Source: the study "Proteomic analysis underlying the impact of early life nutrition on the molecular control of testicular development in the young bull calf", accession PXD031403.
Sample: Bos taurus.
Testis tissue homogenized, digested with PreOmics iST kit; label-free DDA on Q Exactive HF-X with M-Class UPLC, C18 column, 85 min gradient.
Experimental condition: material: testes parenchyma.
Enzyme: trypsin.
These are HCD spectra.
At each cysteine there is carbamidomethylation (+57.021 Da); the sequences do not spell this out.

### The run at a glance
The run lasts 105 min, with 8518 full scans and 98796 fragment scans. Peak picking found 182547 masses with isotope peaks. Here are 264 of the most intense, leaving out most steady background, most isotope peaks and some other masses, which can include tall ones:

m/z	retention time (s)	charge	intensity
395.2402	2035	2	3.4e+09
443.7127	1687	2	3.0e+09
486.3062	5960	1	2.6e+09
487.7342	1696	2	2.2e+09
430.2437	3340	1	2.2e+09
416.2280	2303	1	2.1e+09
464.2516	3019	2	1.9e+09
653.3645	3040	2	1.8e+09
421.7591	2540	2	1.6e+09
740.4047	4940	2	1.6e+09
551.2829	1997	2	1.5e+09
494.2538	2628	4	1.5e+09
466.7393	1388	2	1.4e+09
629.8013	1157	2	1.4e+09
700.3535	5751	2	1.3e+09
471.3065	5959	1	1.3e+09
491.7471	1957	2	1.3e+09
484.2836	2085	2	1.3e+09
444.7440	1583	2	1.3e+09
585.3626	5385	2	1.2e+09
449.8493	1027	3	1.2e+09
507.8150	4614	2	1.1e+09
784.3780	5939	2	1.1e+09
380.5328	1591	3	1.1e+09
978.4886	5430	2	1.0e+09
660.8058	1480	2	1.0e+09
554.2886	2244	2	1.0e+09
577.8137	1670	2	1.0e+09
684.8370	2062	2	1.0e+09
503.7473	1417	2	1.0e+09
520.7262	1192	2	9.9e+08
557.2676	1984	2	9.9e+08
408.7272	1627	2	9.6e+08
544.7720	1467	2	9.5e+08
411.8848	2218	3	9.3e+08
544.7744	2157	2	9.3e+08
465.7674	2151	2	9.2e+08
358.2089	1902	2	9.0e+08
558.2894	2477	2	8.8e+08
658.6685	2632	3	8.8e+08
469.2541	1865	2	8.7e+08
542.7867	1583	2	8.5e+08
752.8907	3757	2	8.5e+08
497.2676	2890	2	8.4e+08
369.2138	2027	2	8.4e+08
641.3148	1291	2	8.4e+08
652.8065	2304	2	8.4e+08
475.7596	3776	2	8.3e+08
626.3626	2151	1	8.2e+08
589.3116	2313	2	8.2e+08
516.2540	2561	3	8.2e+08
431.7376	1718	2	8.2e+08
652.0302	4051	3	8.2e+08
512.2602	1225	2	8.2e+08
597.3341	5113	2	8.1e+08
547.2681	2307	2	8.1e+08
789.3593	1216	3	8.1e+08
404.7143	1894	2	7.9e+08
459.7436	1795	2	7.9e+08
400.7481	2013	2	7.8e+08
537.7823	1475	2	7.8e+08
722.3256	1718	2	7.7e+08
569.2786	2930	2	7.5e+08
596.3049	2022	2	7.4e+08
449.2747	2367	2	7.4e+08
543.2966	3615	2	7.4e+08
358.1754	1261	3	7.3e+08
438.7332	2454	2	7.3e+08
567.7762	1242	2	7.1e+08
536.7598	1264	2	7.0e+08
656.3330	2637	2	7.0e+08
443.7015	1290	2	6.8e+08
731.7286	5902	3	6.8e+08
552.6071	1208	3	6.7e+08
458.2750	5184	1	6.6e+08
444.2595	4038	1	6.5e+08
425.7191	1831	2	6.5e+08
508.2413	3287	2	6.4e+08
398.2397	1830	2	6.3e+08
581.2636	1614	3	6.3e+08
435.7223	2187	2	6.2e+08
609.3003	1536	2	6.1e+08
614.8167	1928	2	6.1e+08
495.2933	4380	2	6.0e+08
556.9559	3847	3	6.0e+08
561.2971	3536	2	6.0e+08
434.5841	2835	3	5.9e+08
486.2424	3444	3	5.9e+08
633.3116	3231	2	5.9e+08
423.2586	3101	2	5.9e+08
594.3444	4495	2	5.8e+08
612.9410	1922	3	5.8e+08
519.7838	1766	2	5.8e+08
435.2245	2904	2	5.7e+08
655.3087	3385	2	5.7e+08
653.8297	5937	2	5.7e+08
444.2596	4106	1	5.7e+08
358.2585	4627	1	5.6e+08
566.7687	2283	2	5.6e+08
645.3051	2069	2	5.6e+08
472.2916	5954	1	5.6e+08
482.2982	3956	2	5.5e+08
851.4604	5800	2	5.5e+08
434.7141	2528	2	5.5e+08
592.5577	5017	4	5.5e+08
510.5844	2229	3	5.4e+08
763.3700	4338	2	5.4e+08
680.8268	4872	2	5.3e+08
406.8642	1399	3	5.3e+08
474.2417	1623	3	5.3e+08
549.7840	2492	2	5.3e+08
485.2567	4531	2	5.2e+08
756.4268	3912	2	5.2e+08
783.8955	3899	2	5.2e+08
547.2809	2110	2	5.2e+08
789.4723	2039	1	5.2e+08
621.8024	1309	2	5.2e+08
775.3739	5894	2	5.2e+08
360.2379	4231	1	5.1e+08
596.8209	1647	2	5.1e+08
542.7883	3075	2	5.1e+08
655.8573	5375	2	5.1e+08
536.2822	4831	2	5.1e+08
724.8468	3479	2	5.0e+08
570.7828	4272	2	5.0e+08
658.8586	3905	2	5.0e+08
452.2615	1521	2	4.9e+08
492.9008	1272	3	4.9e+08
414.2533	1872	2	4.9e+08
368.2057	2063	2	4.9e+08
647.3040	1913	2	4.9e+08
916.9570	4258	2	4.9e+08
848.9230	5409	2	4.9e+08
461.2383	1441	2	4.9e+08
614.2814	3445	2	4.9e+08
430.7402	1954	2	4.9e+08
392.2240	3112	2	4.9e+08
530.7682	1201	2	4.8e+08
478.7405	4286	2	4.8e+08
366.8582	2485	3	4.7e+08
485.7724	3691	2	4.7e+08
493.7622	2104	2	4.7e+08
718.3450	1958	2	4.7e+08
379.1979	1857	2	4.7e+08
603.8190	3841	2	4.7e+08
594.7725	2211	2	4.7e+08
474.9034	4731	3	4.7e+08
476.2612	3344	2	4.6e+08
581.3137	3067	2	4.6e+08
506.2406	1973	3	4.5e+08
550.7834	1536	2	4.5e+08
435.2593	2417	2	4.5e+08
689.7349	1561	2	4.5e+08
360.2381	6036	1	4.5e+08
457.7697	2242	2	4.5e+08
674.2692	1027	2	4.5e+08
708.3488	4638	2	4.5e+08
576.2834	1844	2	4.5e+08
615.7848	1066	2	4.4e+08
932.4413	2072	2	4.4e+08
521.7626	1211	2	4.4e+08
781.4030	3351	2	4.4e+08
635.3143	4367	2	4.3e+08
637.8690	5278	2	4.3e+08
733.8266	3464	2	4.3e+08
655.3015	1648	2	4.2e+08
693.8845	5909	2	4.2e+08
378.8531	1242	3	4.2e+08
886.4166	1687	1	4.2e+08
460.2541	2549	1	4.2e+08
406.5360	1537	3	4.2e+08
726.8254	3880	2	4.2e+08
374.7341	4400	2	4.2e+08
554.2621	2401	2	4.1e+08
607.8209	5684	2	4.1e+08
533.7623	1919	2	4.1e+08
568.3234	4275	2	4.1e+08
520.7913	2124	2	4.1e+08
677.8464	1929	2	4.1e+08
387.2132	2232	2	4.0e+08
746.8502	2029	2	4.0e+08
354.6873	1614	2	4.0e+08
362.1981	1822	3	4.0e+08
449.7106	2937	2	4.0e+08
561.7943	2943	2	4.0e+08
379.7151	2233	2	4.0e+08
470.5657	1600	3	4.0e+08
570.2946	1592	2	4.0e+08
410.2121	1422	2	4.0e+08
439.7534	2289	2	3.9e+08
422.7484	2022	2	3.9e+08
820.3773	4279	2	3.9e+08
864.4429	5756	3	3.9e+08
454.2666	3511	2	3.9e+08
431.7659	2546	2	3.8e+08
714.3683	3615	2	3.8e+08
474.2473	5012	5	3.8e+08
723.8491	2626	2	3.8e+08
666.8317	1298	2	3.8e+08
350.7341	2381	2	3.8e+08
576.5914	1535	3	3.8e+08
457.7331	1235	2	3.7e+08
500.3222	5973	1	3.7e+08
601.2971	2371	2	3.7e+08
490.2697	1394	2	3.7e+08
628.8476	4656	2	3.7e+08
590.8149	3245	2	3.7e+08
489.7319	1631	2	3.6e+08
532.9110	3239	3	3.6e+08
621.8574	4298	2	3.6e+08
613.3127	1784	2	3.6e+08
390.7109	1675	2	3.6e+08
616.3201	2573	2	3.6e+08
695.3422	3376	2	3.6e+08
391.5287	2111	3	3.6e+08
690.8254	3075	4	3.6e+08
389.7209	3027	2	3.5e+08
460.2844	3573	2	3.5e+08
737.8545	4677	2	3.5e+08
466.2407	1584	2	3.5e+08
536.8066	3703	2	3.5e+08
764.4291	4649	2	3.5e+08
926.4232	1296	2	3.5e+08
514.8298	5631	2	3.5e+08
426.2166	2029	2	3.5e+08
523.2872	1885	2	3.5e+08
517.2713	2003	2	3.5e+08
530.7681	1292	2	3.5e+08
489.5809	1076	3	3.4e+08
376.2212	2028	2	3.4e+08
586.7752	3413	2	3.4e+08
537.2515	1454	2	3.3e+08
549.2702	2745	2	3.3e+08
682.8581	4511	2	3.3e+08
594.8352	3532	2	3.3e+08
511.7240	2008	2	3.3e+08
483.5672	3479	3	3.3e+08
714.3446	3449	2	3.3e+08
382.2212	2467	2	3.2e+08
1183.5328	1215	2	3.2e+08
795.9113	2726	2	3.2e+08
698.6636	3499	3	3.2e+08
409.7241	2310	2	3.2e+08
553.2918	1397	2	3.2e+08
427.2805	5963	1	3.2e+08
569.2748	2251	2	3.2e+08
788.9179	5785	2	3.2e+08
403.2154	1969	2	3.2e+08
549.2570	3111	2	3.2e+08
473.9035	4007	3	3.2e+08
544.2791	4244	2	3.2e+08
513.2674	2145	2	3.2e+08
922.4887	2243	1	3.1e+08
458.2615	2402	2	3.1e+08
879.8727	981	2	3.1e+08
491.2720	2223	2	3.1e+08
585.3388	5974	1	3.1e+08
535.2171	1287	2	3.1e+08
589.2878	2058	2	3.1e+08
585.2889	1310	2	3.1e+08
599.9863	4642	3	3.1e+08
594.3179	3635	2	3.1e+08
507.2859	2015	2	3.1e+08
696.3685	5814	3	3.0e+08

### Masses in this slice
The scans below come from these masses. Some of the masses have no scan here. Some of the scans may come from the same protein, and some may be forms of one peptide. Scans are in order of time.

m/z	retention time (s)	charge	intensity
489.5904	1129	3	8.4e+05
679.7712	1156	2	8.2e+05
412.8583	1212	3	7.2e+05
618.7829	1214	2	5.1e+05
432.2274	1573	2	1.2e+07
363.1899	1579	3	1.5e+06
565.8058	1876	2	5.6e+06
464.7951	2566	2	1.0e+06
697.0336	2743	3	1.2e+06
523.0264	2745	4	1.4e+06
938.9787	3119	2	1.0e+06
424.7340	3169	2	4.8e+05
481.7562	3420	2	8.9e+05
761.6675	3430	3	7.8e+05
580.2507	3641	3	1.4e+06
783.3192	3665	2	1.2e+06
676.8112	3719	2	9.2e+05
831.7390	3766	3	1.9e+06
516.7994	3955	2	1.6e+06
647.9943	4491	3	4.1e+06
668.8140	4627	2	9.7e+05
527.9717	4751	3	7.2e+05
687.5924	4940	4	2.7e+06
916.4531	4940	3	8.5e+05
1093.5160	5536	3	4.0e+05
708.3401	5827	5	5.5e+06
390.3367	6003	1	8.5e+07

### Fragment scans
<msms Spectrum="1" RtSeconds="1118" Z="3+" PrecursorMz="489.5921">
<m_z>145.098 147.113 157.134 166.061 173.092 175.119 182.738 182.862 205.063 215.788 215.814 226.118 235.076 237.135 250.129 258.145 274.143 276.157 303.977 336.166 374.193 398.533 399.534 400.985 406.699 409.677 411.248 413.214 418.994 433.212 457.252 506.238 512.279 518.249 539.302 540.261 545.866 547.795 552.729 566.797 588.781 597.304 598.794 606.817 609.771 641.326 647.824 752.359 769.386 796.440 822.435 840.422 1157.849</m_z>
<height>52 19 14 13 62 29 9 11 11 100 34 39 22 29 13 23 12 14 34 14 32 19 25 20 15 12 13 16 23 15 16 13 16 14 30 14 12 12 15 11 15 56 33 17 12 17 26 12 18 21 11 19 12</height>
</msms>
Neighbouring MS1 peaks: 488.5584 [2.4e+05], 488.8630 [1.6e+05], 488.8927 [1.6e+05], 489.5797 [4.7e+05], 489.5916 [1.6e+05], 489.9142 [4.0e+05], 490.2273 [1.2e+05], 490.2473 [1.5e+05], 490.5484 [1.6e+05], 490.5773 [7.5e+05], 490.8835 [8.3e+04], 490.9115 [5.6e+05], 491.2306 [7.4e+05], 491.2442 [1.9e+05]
Fragment assignments: y1 +R (175.119), y3 +VH (411.248), y4 +Q (539.302), y7 +ASV (796.440), b2 +VH (237.135), b3 +H (374.193), b6²⁺ +PAE (336.166), y11-H2O²⁺ (606.817)
ID: VHHPAEASVQVHR
Confidence: 0.99
Could also be: n/a

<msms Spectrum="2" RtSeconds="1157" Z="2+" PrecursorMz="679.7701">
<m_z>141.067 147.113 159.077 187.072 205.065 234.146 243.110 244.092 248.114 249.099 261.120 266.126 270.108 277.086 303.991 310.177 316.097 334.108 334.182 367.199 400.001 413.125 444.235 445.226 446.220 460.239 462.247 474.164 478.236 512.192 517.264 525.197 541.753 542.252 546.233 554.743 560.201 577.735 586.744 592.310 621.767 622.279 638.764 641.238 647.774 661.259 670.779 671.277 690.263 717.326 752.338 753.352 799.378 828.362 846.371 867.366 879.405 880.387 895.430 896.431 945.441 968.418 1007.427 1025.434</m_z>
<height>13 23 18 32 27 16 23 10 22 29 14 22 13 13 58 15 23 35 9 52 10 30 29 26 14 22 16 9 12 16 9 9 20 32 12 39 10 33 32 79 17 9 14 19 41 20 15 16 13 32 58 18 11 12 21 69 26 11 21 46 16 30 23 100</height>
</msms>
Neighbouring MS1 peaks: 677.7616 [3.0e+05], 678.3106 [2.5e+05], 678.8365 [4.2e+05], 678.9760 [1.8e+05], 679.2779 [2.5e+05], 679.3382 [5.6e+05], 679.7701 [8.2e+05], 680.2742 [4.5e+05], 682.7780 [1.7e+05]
Fragment assignments: y1 +K (147.113), y2 +Y (310.177), y3 +G (367.199), y5 +PQ (592.310), y6 +C (752.338), y7 +D (867.366), y8 +T (968.418), y9 +G (1025.434), y10²⁺ +M[Oxidation] (586.744), b2 +GE (187.072), b3 +M[Oxidation] (334.108), y4-NH3 (478.236), y9-H2O (1007.427), y10-CH4SO²⁺ (554.743), y10-H2O²⁺ (577.735), b3-CH4SO (270.108), b3-H2O (316.097), b5-H2O (474.164), a2 (159.077), p-CH4SO²⁺ (647.774), int M[Oxidation]G (205.065), int EM[Oxidation] (277.086)
ID: GEM[Oxidation]GTDCPQGYK
Confidence: 0.99
Could also be: n/a

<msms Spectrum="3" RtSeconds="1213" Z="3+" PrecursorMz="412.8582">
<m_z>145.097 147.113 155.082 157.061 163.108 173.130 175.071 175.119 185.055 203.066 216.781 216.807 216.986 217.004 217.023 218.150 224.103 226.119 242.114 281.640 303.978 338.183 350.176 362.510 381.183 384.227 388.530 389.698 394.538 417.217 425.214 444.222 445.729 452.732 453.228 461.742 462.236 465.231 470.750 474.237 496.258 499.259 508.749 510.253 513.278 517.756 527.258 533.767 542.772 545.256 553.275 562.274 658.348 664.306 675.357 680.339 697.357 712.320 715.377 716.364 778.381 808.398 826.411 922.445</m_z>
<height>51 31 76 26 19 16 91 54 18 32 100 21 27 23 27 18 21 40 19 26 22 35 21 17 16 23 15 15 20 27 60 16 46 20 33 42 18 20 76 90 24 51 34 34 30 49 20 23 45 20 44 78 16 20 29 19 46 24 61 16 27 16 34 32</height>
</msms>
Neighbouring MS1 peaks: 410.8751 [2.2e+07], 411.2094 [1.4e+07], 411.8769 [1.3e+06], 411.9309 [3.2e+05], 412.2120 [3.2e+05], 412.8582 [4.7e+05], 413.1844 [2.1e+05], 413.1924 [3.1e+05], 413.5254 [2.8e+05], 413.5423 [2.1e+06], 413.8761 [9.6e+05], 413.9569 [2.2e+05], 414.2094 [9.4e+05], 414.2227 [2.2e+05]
Fragment assignments: y1 +R (175.119), y2 +Y (338.183), y3 +S (425.214), y4 +H (562.274), y4²⁺ (281.640), y5 +L (675.357), y7²⁺ +GT (417.217), y8²⁺ +G (445.729), y9²⁺ +G (474.237), y10²⁺ +S (517.756), b2 +DS (203.066), y9-H2O²⁺ (465.231), y10-H2O²⁺ (508.749), b2-H2O (185.055), a2 (175.071)
ID: DSSGGGTLHSYR
Confidence: 0.99
Could also be: n/a

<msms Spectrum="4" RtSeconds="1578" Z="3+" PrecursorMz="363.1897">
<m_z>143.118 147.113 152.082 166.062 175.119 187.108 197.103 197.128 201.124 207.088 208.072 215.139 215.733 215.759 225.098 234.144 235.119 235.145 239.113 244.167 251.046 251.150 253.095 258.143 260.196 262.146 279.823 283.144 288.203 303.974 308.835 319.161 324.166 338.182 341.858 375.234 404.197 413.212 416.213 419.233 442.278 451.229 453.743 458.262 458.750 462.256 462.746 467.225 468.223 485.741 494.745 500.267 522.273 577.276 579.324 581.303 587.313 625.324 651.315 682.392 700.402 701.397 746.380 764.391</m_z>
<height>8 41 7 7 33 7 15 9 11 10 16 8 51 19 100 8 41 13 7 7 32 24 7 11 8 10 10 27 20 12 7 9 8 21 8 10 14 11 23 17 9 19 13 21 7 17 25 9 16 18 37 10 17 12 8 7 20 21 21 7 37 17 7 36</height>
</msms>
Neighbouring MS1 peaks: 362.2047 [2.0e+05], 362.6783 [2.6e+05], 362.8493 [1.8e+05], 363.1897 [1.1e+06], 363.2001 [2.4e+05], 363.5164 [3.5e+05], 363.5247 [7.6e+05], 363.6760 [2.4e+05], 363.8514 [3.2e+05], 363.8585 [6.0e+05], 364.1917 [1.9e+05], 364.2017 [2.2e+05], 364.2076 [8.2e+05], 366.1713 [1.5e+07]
Fragment assignments: y1 +R (175.119), y2 +L (288.203), y4 +SM[Oxidation] (522.273), y5 +E (651.315), y6 +L (764.391), y7²⁺ +H (451.229), y8²⁺ +S (494.745), b2 +VS (187.108), b3 +H (324.166), y5-CH4SO (587.313), y6-CH4SO (700.402), y6-H2O (746.380), y8-CH4SO²⁺ (462.746), y8-H2O²⁺ (485.741), b4-H2O (419.233), p-CH4SO³⁺ (341.858), int SHL (338.182), int SHLE (467.225)
ID: VSHLESM[Oxidation]LR
Confidence: 0.99
Could also be: n/a

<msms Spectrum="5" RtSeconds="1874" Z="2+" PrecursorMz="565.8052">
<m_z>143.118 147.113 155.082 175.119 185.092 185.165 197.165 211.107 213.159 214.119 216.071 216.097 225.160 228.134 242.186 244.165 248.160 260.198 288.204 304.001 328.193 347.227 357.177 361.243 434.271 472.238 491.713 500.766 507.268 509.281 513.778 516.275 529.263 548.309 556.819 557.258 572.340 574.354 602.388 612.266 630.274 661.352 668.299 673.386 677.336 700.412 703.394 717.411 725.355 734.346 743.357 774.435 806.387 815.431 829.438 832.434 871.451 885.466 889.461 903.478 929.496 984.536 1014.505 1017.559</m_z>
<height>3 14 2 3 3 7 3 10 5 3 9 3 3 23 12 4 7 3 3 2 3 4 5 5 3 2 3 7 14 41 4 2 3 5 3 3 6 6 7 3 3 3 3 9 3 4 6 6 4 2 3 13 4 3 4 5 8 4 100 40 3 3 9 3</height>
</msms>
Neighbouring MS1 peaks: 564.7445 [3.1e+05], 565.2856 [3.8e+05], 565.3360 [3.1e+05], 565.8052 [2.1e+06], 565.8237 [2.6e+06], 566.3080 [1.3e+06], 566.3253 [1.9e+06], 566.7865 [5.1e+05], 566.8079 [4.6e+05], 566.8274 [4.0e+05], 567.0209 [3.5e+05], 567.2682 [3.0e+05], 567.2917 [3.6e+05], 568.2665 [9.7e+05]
Fragment assignments: y1 +K (147.113), y2 +T (248.160), y3 +V (347.227), y5 +NL (574.354), y6 +E (703.394), y7 +A (774.435), y8 +E (903.478), y9²⁺ +Q (516.275), b2 +VQ (228.134), b3 +E (357.177), b5 +AE (557.258), y8-H2O (885.466), y9-NH3 (1014.505), y9-H2O²⁺ (507.268), b2-NH3 (211.107)
ID: VQEAENLVTK
Confidence: 0.99
Could also be: n/a
Likely co-fragmented peptide: LKGDDLQTIK (2+, m/z 565.82): b2 (242.186), y2 (260.198), y3 (361.243), b5 (529.263), y5 (602.388), y6 (717.411), b8 (871.451), y8 (889.461), b9 (984.536), y9 (1017.559)

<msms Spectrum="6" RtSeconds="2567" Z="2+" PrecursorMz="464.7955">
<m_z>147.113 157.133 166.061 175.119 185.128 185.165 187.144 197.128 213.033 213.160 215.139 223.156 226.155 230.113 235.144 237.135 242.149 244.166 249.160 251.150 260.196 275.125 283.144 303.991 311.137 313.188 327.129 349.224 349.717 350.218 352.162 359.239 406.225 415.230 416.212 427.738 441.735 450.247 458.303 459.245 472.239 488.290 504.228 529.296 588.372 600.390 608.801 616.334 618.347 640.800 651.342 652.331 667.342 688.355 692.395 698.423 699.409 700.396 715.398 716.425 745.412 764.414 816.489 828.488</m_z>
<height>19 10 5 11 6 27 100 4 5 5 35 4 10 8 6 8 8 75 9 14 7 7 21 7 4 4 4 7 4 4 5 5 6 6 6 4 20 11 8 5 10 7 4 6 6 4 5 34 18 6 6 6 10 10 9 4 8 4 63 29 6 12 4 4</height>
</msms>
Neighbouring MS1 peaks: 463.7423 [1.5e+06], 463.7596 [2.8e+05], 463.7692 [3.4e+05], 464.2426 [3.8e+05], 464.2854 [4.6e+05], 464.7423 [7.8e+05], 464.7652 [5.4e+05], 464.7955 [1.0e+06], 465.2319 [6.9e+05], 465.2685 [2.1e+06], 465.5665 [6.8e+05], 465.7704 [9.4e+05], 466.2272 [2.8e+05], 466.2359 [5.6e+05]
Fragment assignments: y1 +K (147.113), y2 +L (260.196), y5 +SQL (588.372), y6 +Q (716.425), b2 +LV (213.160), y6-H2O (698.423), y6-NH3 (699.409), y6-H2O²⁺ (349.717), a2 (185.165)
ID: LVQSQLLK
Confidence: 0.90
Could also be: n/a
Likely co-fragmented peptide: TIVSIGDPK (2+, m/z 465.27): b2 (215.139), y2 (244.166), y4 (416.212), y5 (529.296), y6 (616.334), y7 (715.398), y8 (828.488)

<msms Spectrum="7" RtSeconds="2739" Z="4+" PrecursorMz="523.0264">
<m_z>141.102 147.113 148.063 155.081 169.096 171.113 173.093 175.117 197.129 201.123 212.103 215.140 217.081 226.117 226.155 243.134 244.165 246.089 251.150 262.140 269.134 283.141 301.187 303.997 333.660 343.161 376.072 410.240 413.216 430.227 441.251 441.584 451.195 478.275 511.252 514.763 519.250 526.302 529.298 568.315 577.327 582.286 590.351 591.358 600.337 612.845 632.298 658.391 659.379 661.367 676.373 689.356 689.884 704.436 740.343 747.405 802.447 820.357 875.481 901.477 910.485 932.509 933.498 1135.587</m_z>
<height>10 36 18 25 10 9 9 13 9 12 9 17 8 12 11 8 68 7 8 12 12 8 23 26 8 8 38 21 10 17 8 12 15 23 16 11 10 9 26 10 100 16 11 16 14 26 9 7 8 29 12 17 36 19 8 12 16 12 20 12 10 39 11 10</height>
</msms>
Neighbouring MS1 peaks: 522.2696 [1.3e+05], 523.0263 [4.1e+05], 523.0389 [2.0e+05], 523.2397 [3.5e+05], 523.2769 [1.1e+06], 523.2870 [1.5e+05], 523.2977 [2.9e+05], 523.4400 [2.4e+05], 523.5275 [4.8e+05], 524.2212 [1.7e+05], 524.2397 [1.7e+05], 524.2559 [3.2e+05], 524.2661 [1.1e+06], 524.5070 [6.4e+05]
Fragment assignments: y1 +K (147.113), y2 +P (244.165), y4 +PH (478.275), y5 +L (591.358), y6 +L (704.436), y10²⁺ (577.327), y11²⁺ +A (612.845), y12²⁺ +P (661.367), y12³⁺ (441.251), y13²⁺ +G (689.884), b2 +IE (243.134), b5 +GPN (511.252), b6 +A (582.286), y2-H2O (226.155), y10-H2O²⁺ (568.315), a2 (215.140), int GPA (226.117), int PNA (283.141), int PSQHLL (676.373), y12³⁺ M+1 (441.584)
ID: IEGPNAEGPAPSQHLLPHPK
Confidence: 0.99
Could also be: n/a

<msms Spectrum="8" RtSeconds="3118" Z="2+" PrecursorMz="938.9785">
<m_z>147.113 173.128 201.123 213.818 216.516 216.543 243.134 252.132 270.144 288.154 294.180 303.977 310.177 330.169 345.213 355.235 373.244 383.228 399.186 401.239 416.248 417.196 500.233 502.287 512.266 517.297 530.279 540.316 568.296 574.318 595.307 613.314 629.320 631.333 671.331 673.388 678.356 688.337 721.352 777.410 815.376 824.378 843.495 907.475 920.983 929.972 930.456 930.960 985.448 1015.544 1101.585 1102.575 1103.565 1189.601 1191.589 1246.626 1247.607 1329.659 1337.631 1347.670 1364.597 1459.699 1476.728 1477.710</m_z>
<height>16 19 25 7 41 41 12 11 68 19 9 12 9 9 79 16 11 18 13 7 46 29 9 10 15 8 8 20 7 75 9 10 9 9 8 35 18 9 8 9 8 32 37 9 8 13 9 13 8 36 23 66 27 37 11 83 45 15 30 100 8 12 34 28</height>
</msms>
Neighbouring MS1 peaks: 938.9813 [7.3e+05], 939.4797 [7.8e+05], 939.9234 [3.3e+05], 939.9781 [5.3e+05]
Fragment assignments: y1 +K (147.113), y3 +PT (345.213), y4 +A (416.248), y5 +T (517.297), y6 +G (574.318), y7 +V (673.388), y9 +GI (843.495), y11 +GD (1015.544), y12 +S (1102.575), y13 +S (1189.601), y13²⁺ (595.307), y14 +G (1246.626), y15 +T (1347.670), y16 +E (1476.728), b2 +LS (201.123), b3 +S (288.154), b4 +L (401.239), b5 +E (530.279), b6 +T (631.333), b7 +G (688.337), y15-H2O (1329.659), y16-NH3 (1459.699), b3-H2O (270.144), b4-H2O (383.228), b5-H2O (512.266), b6-H2O (613.314), a2 (173.128), a4 (373.244), a5 (502.287), p-H2O²⁺ (929.972), p-NH3²⁺ (930.456), int LE (243.134), int SSLE (417.196), p-NH3²⁺ M+1 (930.960)
ID: LSSLETGSSGDGIVGTAPTK
Confidence: 0.99
Could also be: n/a

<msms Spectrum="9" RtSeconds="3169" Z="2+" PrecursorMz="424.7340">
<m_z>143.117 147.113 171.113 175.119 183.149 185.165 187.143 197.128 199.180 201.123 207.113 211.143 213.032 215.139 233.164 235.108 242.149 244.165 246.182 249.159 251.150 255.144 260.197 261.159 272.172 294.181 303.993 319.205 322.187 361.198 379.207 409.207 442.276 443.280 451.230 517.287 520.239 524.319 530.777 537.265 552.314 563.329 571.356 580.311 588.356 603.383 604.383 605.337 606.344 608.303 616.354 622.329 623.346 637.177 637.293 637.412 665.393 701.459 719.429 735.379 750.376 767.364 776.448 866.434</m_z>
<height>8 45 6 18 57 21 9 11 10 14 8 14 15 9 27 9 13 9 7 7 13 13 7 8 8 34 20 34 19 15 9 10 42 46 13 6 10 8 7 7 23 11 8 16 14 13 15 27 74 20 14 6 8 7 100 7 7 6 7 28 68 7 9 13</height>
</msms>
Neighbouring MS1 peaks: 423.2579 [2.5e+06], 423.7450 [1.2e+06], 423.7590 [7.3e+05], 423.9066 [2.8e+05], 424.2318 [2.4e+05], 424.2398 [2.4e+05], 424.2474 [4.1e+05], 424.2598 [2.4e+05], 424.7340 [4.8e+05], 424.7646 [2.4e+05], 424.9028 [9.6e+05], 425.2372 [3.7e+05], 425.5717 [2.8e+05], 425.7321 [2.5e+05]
Fragment assignments: no ion series assigned
ID: not identified

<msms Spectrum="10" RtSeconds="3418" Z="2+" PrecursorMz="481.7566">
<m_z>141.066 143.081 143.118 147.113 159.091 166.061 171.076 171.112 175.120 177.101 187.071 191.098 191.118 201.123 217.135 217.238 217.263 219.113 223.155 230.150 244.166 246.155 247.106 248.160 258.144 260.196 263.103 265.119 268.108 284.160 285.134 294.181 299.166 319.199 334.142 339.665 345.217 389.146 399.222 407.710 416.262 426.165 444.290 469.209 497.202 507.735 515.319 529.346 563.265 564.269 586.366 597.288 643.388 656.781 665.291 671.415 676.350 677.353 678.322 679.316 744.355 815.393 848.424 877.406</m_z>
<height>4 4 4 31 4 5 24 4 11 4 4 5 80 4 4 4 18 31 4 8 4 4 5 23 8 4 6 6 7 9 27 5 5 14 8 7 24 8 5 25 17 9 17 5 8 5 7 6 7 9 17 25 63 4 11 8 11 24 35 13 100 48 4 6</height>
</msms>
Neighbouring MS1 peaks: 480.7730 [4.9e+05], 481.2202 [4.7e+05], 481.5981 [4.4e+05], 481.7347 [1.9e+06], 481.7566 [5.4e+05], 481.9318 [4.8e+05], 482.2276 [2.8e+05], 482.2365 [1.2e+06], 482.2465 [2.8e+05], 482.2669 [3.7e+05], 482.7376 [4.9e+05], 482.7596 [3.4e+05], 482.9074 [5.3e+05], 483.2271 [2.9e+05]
Fragment assignments: y1 +R (175.120), y2 +A (246.155), y4 +AV (416.262), y5 +L (529.346), y6 +G (586.366), y7 +G (643.388)
ID: DGFGGLAVAR
Confidence: 0.90
Could also be: n/a
Likely co-fragmented peptide: FAFDYATK (2+, m/z 481.74): y1 (147.113), b2 (219.113), y2 (248.160), y3 (319.199), y5 (597.288), y6 (744.355), y7 (815.393)

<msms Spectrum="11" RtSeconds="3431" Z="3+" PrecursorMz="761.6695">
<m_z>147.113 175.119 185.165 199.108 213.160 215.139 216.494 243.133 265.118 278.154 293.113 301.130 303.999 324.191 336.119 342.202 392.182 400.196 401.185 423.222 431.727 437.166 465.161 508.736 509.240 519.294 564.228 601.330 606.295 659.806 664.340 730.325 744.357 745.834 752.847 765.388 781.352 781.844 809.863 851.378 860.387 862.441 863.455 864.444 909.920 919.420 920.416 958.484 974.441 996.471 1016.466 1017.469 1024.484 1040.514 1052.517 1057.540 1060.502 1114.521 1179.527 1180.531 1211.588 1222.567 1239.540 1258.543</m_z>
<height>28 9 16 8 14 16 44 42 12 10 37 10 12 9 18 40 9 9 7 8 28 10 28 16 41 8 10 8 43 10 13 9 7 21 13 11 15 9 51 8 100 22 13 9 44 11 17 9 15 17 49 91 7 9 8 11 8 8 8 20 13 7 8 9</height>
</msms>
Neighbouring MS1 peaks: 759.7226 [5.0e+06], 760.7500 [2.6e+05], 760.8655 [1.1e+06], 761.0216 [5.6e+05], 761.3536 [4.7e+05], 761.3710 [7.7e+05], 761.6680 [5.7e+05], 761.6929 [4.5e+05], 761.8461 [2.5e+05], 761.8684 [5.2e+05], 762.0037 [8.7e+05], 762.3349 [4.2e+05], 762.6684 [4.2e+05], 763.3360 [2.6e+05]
Fragment assignments: y1 +K (147.113), y2 +M (278.154), y4 +QL (519.294), y8 (1040.514), y10²⁺ +YD (659.806), y12²⁺ +GD (745.834), y13²⁺ +A (781.352), y14²⁺ +G (809.863), y15²⁺ +T (860.387), y16²⁺ +V (909.920), y17²⁺ +E (974.441), b3 +GDY (336.119), b4 +E (465.161), b5 +V (564.228), y15-H2O²⁺ (851.378), a4 (437.166), int YEV (392.182), int RDQ (400.196)
ID: GDYEVTGAGDYDYSRDQLMK
Confidence: 0.99
Could also be: n/a
Likely co-fragmented peptide: ELVYPPDYNPEGK (2+, m/z 760.87): b2 (243.133), b3 (342.202), y8 (919.420), y9 (1016.466), y10 (1179.527)

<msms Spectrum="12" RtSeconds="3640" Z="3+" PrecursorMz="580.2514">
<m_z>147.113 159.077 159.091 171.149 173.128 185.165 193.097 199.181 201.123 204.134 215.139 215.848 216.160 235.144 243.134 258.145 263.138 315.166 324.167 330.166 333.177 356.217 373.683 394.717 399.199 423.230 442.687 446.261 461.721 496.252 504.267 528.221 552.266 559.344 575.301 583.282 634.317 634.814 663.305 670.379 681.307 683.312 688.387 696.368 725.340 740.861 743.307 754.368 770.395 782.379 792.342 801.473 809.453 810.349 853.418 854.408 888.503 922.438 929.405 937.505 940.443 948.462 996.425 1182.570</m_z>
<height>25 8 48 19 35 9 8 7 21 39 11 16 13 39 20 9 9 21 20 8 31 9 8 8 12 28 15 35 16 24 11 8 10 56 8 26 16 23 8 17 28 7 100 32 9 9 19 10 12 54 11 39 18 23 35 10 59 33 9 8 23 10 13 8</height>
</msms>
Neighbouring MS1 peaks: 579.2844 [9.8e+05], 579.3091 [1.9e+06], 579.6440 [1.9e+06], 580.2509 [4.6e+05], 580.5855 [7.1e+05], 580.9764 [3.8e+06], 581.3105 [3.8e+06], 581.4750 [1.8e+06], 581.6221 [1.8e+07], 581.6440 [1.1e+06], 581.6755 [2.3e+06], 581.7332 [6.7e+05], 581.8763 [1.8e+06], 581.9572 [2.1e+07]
Fragment assignments: y1 +K (147.113), y3 +FE (423.230), y4 +E (552.266), y5 +E (681.307), y6 +E (810.349), y7 +W (996.425), b5 (528.221), b7 +SQ (743.307), b8 +W (929.405), y2-H2O (258.145), y5-H2O (663.305), y6-H2O (792.342), imm W (159.091)
ID: GGFHESQWEEEFEK
Confidence: 0.99
Could also be: n/a
Likely co-fragmented peptide: VSHVSTGGGASLELLEGK (3+, m/z 580.98): y2 (204.134), b3 (324.167), y3 (333.177), y4 (446.261), y5 (559.344), y6 (688.387), b9 (782.379), y7 (801.473), b10 (853.418), y8 (888.503), b11 (940.443), b13 (1182.570)

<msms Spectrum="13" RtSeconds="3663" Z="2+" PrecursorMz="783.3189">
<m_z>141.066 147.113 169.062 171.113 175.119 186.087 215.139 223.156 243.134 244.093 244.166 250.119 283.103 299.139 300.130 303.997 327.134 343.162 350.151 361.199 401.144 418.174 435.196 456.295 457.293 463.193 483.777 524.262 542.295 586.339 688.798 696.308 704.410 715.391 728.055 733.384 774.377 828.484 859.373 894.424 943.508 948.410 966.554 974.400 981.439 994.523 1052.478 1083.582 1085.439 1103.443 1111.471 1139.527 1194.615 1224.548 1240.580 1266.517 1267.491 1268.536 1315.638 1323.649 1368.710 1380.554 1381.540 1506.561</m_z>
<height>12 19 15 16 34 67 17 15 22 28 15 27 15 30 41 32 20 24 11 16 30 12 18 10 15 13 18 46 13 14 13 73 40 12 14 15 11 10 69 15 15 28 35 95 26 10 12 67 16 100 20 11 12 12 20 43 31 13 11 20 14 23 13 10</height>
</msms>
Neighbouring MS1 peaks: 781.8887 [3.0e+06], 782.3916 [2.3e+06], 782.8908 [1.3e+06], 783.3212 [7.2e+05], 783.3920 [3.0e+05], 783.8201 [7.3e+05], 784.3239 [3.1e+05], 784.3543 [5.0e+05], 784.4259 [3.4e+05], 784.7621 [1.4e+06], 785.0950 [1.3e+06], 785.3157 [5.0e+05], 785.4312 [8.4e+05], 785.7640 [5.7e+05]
Fragment assignments: y1 +R (175.119), y2 +W (361.199), y3 +Y (524.262), y5 +GD (696.308), y6 +Y (859.373), y7 +D (974.400), y8 +E (1103.443), y9 +Y (1266.517), y10 +N (1380.554), b2 +AN (186.087), b3 +N (300.130), b4 +Y (463.193), y8-H2O (1085.439), b2-NH3 (169.062), b3-NH3 (283.103), a4 (435.196), int YW (350.151)
ID: ANNYEDYGDYWR
Confidence: 0.99
Could also be: n/a

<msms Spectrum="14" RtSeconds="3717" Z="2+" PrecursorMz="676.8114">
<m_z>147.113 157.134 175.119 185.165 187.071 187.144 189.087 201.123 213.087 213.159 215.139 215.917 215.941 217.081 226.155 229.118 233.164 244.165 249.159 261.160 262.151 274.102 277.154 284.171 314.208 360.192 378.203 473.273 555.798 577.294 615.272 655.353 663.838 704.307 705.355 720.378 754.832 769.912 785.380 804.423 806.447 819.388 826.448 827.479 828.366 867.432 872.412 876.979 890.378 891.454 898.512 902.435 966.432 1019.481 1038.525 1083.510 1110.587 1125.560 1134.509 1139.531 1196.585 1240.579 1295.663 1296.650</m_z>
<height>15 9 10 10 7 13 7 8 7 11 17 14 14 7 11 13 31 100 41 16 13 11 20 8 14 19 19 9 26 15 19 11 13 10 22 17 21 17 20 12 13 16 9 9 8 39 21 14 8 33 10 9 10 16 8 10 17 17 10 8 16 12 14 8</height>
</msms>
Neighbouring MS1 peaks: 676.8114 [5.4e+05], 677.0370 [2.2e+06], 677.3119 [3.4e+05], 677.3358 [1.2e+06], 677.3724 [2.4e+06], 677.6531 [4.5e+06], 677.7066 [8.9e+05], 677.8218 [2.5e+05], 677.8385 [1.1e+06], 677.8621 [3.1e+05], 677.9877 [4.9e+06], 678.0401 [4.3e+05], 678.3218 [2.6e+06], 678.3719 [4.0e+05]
Fragment assignments: y1 +R (175.119), y7 (966.432), b2 +SE (217.081), b3 +G (274.102), y7-CH4SO (902.435), a2 (189.087)
ID: SEGIM[Oxidation]TWELDR
Confidence: 0.90
Could also be: n/a
Likely co-fragmented peptide: IDSFSVQSLDSR (2+, m/z 677.34): b2 (229.118), y2 (262.151), y5 (577.294), y6 (705.355), y7 (804.423), y8 (891.454), y9 (1038.525), y11 (1240.579)

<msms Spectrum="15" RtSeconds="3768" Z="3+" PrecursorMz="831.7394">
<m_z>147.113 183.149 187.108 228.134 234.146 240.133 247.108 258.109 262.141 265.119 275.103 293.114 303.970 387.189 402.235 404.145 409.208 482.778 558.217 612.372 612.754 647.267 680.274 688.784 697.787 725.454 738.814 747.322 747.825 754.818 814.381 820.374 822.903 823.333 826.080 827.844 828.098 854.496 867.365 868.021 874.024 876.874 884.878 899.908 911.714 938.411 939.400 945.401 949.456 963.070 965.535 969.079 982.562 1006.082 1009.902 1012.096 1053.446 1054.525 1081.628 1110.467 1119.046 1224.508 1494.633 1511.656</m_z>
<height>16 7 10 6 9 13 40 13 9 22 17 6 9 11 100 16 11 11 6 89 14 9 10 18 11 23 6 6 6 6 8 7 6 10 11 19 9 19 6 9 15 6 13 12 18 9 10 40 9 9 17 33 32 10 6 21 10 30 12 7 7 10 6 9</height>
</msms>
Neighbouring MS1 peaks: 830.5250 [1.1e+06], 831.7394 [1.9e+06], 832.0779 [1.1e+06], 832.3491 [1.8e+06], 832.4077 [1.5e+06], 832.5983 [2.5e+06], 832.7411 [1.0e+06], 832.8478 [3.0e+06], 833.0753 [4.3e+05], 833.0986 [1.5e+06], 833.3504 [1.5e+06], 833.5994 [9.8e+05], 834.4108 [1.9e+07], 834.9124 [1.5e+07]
Fragment assignments: y1 +K (147.113), y2 +S (234.146), y4 +PA (402.235), y6 +PI (612.372), y7 +I (725.454), y8 +E (854.496), y9 +Q (982.562), y10 +V (1081.628), b9 (938.411), b10 +D (1053.446), b11 +G (1110.467), b12 +N (1224.508), b12²⁺ (612.754), b15 +STV (1511.656), b16²⁺ +Q (820.374), b17²⁺ +E (884.878), y9-NH3 (965.535), y9-H2O²⁺ (482.778), b13-H2O²⁺ (647.267), b14-H2O²⁺ (697.787), b15-NH3 (1494.633), b15-H2O²⁺ (747.322), b15-NH3²⁺ (747.825), int VQ (228.134), int QE (258.109)
ID: NGPGFHNDVDGNSTVQEIPIPASK
Confidence: 0.99
Could also be: n/a

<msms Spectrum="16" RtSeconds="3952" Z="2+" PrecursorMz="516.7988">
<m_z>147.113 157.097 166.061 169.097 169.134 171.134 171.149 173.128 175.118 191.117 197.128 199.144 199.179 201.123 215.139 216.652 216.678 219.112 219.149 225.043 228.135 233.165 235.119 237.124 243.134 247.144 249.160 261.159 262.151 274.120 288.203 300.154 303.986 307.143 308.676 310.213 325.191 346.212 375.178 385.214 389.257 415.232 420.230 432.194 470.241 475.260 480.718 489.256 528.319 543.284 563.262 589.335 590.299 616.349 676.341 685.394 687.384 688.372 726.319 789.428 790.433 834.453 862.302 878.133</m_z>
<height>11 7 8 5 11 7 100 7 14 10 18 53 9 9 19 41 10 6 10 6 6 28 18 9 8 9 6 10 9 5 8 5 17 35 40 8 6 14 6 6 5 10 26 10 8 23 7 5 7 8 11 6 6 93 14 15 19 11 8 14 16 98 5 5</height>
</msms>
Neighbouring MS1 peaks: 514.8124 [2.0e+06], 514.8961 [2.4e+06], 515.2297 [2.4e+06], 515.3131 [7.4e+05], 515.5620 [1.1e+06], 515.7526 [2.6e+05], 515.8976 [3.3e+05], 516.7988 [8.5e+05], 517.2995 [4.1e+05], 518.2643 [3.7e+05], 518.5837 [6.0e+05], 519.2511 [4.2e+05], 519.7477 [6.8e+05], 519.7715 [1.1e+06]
Fragment assignments: y1 +K (147.113), y2 +C (307.143), y3 +I (420.230), y5 +PV (616.349), y5²⁺ (308.676), y6 +A (687.384), y7 +F (834.453), b2 +VV (199.144), b3 +F (346.212), a2 (171.149), int AP (169.097), int PV-CO (169.134), int FA-CO (191.117), int PV (197.128), int FA (219.112), int VF-CO (219.149), int VF (247.144), int IC (274.120), int PVI (310.213), int VFAP (415.232), int PVIC (470.241)
ID: VVFAPVICK
Confidence: 0.99
Could also be: n/a

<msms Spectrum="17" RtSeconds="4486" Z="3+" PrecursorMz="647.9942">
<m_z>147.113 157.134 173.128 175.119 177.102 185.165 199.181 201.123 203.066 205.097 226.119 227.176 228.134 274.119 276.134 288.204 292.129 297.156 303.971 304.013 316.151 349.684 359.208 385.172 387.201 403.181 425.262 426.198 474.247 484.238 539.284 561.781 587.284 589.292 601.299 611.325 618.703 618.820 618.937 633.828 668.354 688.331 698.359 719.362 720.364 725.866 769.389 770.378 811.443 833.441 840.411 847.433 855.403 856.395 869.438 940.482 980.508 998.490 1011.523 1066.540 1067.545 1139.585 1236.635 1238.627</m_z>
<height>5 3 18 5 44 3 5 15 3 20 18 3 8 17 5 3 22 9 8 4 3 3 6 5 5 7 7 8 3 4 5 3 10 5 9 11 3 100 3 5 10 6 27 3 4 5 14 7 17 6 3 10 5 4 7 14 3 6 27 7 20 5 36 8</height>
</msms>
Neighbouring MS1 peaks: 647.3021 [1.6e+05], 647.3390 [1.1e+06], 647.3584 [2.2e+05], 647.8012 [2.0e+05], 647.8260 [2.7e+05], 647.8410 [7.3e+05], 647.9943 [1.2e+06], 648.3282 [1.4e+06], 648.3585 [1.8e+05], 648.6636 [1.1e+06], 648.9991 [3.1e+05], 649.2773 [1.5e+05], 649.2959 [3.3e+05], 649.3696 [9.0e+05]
Fragment assignments: y1 +R (175.119), y2 +L (288.204), y3 +H (425.262), y5 +GE (611.325), y6 +S (698.359), y6²⁺ (349.684), y7 +I (811.443), y8 +E (940.482), y9 +A (1011.523), y10 +Q (1139.585), y11 +P (1236.635), y11²⁺ (618.820), y12²⁺ +V (668.354), y13²⁺ +D (725.866), y14²⁺ +S (769.389), y16²⁺ +SL (869.438), b2 +GF (205.097), b3 +S (292.129), y10-NH3²⁺ (561.781), b3-H2O (274.119), b4-H2O (387.201), b7-H2O (688.331), a2 (177.102), int SL-CO (173.128), int SL (201.123), int SD (203.066), int PQ (226.119), int PQA (297.156), int LSD (316.151), int SLSD (403.181), int PQAE (426.198), int PQAEI (539.284)
ID: GFSLSDVPQAEISGEHLR
Confidence: 0.99
Could also be: n/a

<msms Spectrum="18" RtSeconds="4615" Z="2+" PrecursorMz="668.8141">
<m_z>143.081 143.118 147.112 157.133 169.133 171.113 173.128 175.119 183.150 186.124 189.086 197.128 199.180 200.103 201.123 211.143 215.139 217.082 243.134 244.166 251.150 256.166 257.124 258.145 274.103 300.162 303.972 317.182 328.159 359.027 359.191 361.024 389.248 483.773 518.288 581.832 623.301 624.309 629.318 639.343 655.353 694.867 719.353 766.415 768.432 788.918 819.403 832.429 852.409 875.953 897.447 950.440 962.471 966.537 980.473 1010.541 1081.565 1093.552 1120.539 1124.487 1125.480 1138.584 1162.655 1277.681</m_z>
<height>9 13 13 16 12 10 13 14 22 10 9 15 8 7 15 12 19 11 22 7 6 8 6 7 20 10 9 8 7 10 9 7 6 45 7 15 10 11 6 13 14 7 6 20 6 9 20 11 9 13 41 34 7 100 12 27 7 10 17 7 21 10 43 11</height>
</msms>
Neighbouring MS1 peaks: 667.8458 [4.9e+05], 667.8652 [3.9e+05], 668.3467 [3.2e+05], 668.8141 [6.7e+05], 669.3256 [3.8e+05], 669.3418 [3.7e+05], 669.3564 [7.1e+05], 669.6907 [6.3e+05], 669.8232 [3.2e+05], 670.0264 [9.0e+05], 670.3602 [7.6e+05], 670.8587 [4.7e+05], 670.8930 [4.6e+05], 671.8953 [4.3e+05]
Relative to scan 14, the neutral mass is about 15.99 Da lighter. Recurring here: scan 14's b2, b3 and y1. Shifted by that mass: scan 14's y7 to 950.440.
Fragment assignments: y1 +R (175.119), y6 (819.403), y7 +M (950.440), y9 +GI (1120.539), b2 +SE (217.082), b3 +G (274.103), a2 (189.086)
ID: SEGIMTWELDR
Confidence: 0.90
Could also be: n/a
Likely co-fragmented peptide: GAAGALMVYDITR (2+, m/z 669.35): b3 (200.103), b4 (257.124), y3 (389.248), y7 (897.447), y8 (1010.541), y9 (1081.565)

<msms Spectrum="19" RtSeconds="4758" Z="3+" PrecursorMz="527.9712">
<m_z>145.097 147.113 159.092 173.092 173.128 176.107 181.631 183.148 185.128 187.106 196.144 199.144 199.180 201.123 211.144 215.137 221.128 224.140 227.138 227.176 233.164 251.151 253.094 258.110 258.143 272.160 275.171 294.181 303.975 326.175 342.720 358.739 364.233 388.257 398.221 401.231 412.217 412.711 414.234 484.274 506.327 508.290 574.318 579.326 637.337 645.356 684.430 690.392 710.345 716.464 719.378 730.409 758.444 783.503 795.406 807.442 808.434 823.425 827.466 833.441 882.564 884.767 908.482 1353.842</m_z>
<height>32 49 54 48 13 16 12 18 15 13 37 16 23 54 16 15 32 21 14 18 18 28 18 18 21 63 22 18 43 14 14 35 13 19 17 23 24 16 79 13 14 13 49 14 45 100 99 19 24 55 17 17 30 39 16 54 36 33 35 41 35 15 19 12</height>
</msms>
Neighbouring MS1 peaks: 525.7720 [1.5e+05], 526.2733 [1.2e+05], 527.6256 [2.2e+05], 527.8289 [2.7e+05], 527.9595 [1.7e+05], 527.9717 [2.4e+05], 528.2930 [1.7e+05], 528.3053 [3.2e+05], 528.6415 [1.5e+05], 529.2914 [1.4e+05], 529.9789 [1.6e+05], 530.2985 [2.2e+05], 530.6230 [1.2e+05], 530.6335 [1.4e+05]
Fragment assignments: y1 +K (147.113), y2 +F (294.181), y6 (716.464), y6²⁺ (358.739), b2 +IH (251.151), b5 +SIQ (579.326), b7-H2O (719.378)
ID: IHSIQGTEPLVLFK
Confidence: 0.90
Could also be: n/a
Likely co-fragmented peptide: ILHCLWLAGEIQK (3+, m/z 527.63): b2 (227.176), y2 (275.171), b3 (364.233), y3 (388.257), y5 (574.318), y6 (645.356), y7 (758.444), b6 (823.425)

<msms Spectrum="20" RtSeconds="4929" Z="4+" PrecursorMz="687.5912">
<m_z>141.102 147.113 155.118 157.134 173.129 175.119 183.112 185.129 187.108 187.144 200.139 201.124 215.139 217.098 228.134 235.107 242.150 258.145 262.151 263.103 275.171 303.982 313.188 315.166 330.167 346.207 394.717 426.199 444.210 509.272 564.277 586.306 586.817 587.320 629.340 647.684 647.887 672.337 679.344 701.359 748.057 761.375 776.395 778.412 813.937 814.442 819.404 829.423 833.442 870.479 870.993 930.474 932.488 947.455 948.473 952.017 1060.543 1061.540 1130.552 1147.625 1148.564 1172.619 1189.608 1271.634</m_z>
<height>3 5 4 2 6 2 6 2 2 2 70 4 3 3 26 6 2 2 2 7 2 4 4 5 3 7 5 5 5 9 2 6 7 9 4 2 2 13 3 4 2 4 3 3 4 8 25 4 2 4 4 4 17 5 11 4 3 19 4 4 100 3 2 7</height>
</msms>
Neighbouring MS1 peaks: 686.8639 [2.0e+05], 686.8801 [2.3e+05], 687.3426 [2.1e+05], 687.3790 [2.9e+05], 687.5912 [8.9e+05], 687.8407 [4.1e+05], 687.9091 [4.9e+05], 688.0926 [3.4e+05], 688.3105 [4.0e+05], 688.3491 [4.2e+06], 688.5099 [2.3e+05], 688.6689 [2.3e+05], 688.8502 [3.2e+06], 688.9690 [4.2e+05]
Fragment assignments: y1 +R (175.119), y2 +S (262.151), y5 +PVE (587.320), y6 +N (701.359), y7 +I (814.442), y10 +PHV (1147.625), y14²⁺ (778.412), y15²⁺ +A (813.937), y16²⁺ +L (870.479), y17²⁺ +Y (952.017), y21³⁺ (776.395), b2 +FD (263.103), a2 (235.107)
ID: FDSASSSYYLAAHSLPHVINPVESR
Confidence: 0.90
Could also be: n/a
Likely co-fragmented peptide: NISELFYYAQK (2+, m/z 688.35): y1 (147.113), b2 (228.134), y2 (275.171), b3 (315.166), y3 (346.207), b4 (444.210), y4 (509.272), y5 (672.337), y6 (819.404), y7 (932.488), y9 (1148.564)

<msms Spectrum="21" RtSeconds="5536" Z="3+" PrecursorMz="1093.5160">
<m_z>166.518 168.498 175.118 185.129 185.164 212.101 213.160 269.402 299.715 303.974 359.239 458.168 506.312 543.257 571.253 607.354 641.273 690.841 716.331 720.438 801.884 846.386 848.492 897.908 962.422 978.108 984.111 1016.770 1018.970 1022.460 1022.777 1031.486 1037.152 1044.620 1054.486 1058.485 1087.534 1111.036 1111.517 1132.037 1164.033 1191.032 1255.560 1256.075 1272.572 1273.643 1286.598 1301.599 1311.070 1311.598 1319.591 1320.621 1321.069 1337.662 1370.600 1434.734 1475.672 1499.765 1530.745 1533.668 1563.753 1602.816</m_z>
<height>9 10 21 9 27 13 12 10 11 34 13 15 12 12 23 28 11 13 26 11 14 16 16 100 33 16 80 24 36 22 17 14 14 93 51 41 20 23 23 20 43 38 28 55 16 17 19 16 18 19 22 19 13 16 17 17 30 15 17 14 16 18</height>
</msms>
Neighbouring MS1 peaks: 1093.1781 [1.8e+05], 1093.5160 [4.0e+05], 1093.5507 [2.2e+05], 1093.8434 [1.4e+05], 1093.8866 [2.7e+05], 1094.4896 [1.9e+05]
Fragment assignments: y1 +R (175.118), y15²⁺ (897.908), y16²⁺ +E (962.422), y17²⁺ +L (1018.970), y18²⁺ +A (1054.486), y19²⁺ +L (1111.036), y20²⁺ +C (1191.032), y21²⁺ +E (1255.560), y22²⁺ +Q (1319.591), y25²⁺ +PNT (1475.672), y25³⁺ (984.111), y26³⁺ +D (1022.460), b2 +VL (213.160), y22-NH3²⁺ (1311.070), b12-NH3 (1337.662), b14-NH3 (1563.753), a2 (185.164)
ID: VLDPNTQECLALEPGLDDIMENSRDYNR selected as M+1
Confidence: 0.85
Could also be: n/a

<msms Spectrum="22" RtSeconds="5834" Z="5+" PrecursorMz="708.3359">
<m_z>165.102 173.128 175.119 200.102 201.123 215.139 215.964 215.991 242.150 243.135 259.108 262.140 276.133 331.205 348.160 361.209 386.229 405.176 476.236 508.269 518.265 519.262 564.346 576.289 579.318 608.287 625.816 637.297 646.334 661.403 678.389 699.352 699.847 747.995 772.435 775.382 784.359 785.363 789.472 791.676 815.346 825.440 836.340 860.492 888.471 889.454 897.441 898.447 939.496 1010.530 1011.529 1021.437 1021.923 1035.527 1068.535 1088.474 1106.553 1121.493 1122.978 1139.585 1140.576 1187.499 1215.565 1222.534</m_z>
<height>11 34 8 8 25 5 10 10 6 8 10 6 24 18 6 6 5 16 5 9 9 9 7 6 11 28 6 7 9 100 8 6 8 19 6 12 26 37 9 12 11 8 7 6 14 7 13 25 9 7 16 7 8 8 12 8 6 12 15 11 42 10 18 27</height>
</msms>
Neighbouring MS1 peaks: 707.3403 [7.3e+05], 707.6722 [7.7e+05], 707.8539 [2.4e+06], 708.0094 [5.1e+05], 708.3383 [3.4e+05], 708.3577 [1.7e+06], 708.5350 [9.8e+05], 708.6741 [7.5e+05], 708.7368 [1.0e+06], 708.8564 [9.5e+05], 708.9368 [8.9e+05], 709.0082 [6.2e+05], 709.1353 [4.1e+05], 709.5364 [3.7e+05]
Fragment assignments: y1 +R (175.119), y4 +YLL (564.346), y5 +P (661.403), y5²⁺ (331.205), y6 +Q (789.472), y7 +A (860.492), b2 +VT (201.123), b19²⁺ (1121.493), b19³⁺ (747.995), b20³⁺ +M (791.676), b21²⁺ +A (1222.534), b21³⁺ (815.346), y6-NH3 (772.435), a2 (173.128)
ID: VTMDDFLTAHHEMGHIQYDMAYAAQPYLLR
Confidence: 0.90
Could also be: n/a
Likely co-fragmented peptide: TVM[Oxidation]ENFVAFVDK (2+, m/z 708.35): y2 (262.140), b3 (348.160), y3 (361.209), y5 (579.318), y8 (939.496), y9 (1068.535), y10 (1215.565)

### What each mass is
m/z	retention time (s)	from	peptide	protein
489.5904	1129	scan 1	VHHPAEASVQVHR	LTBP3
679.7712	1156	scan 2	GEM[Oxidation]GTDCPQGYK	LTBP3
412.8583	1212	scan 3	DSSGGGTLHSYR	SIPA1
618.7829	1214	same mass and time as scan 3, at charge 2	DSSGGGTLHSYR	SIPA1
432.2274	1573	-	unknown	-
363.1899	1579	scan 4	VSHLESM[Oxidation]LR	SIPA1
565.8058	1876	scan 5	VQEAENLVTK	ZBTB25
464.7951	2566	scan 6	LVQSQLLK	NOL11
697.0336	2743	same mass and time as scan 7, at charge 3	IEGPNAEGPAPSQHLLPHPK	LTBP3
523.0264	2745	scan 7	IEGPNAEGPAPSQHLLPHPK	LTBP3
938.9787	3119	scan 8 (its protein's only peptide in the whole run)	LSSLETGSSGDGIVGTAPTK	EAPP (rests on one peptide)
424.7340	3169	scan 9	unknown	-
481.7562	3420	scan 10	DGFGGLAVAR	FUBP3
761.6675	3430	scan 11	GDYEVTGAGDYDYSRDQLMK	ACE2
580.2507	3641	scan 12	GGFHESQWEEEFEK	TTC4
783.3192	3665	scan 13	ANNYEDYGDYWR	ACE2
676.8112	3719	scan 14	SEGIM[Oxidation]TWELDR	PIGS
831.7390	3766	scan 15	NGPGFHNDVDGNSTVQEIPIPASK	FUBP3
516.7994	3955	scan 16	VVFAPVICK	LTBP3
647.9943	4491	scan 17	GFSLSDVPQAEISGEHLR	GPC1
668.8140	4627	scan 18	SEGIMTWELDR	PIGS
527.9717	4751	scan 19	IHSIQGTEPLVLFK	NOL11
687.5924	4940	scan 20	FDSASSSYYLAAHSLPHVINPVESR	PIGS
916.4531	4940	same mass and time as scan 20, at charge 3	FDSASSSYYLAAHSLPHVINPVESR	PIGS
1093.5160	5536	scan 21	VLDPNTQECLALEPGLDDIMENSRDYNR selected as M+1	ACE2
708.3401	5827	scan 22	VTMDDFLTAHHEMGHIQYDMAYAAQPYLLR	ACE2
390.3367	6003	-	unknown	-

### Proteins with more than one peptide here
- Scans 1, 2, 7 and 16: 4 peptides of Latent-transforming growth factor beta-binding protein 3 (LTBP3, A0AAA9SMP2). These scans cover residues 61-69, 229-261 and 332-343 of its 1341 residues.
- Scans 3 and 4: 2 peptides of Signal-induced proliferation-associated protein 1 (SIPA1, A0AAA9TDI5). These scans cover residues 291-302 and 1018-1026 of its 1082 residues.
- Scans 6 and 19: 2 peptides of Nucleolar protein 11 (NOL11, Q3MHH2). These scans cover residues 112-125 and 245-252 of its 718 residues.
- Scans 10 and 15: 2 peptides of FUBP3 protein (FUBP3, A6QP83). These scans cover residues 150-173 and 328-337 of its 572 residues.
- Scans 11, 13, 21 and 22: 4 peptides of Angiotensin-converting enzyme 2 (ACE2, Q58DD0). These scans cover residues 132-159, 192-223 and 363-392 of its 804 residues.
- Scans 14, 18 and 20: 2 peptides of GPI-anchor transamidase component PIGS (PIGS, Q3SZL5). These scans cover residues 286-310 and 415-425 of its 555 residues.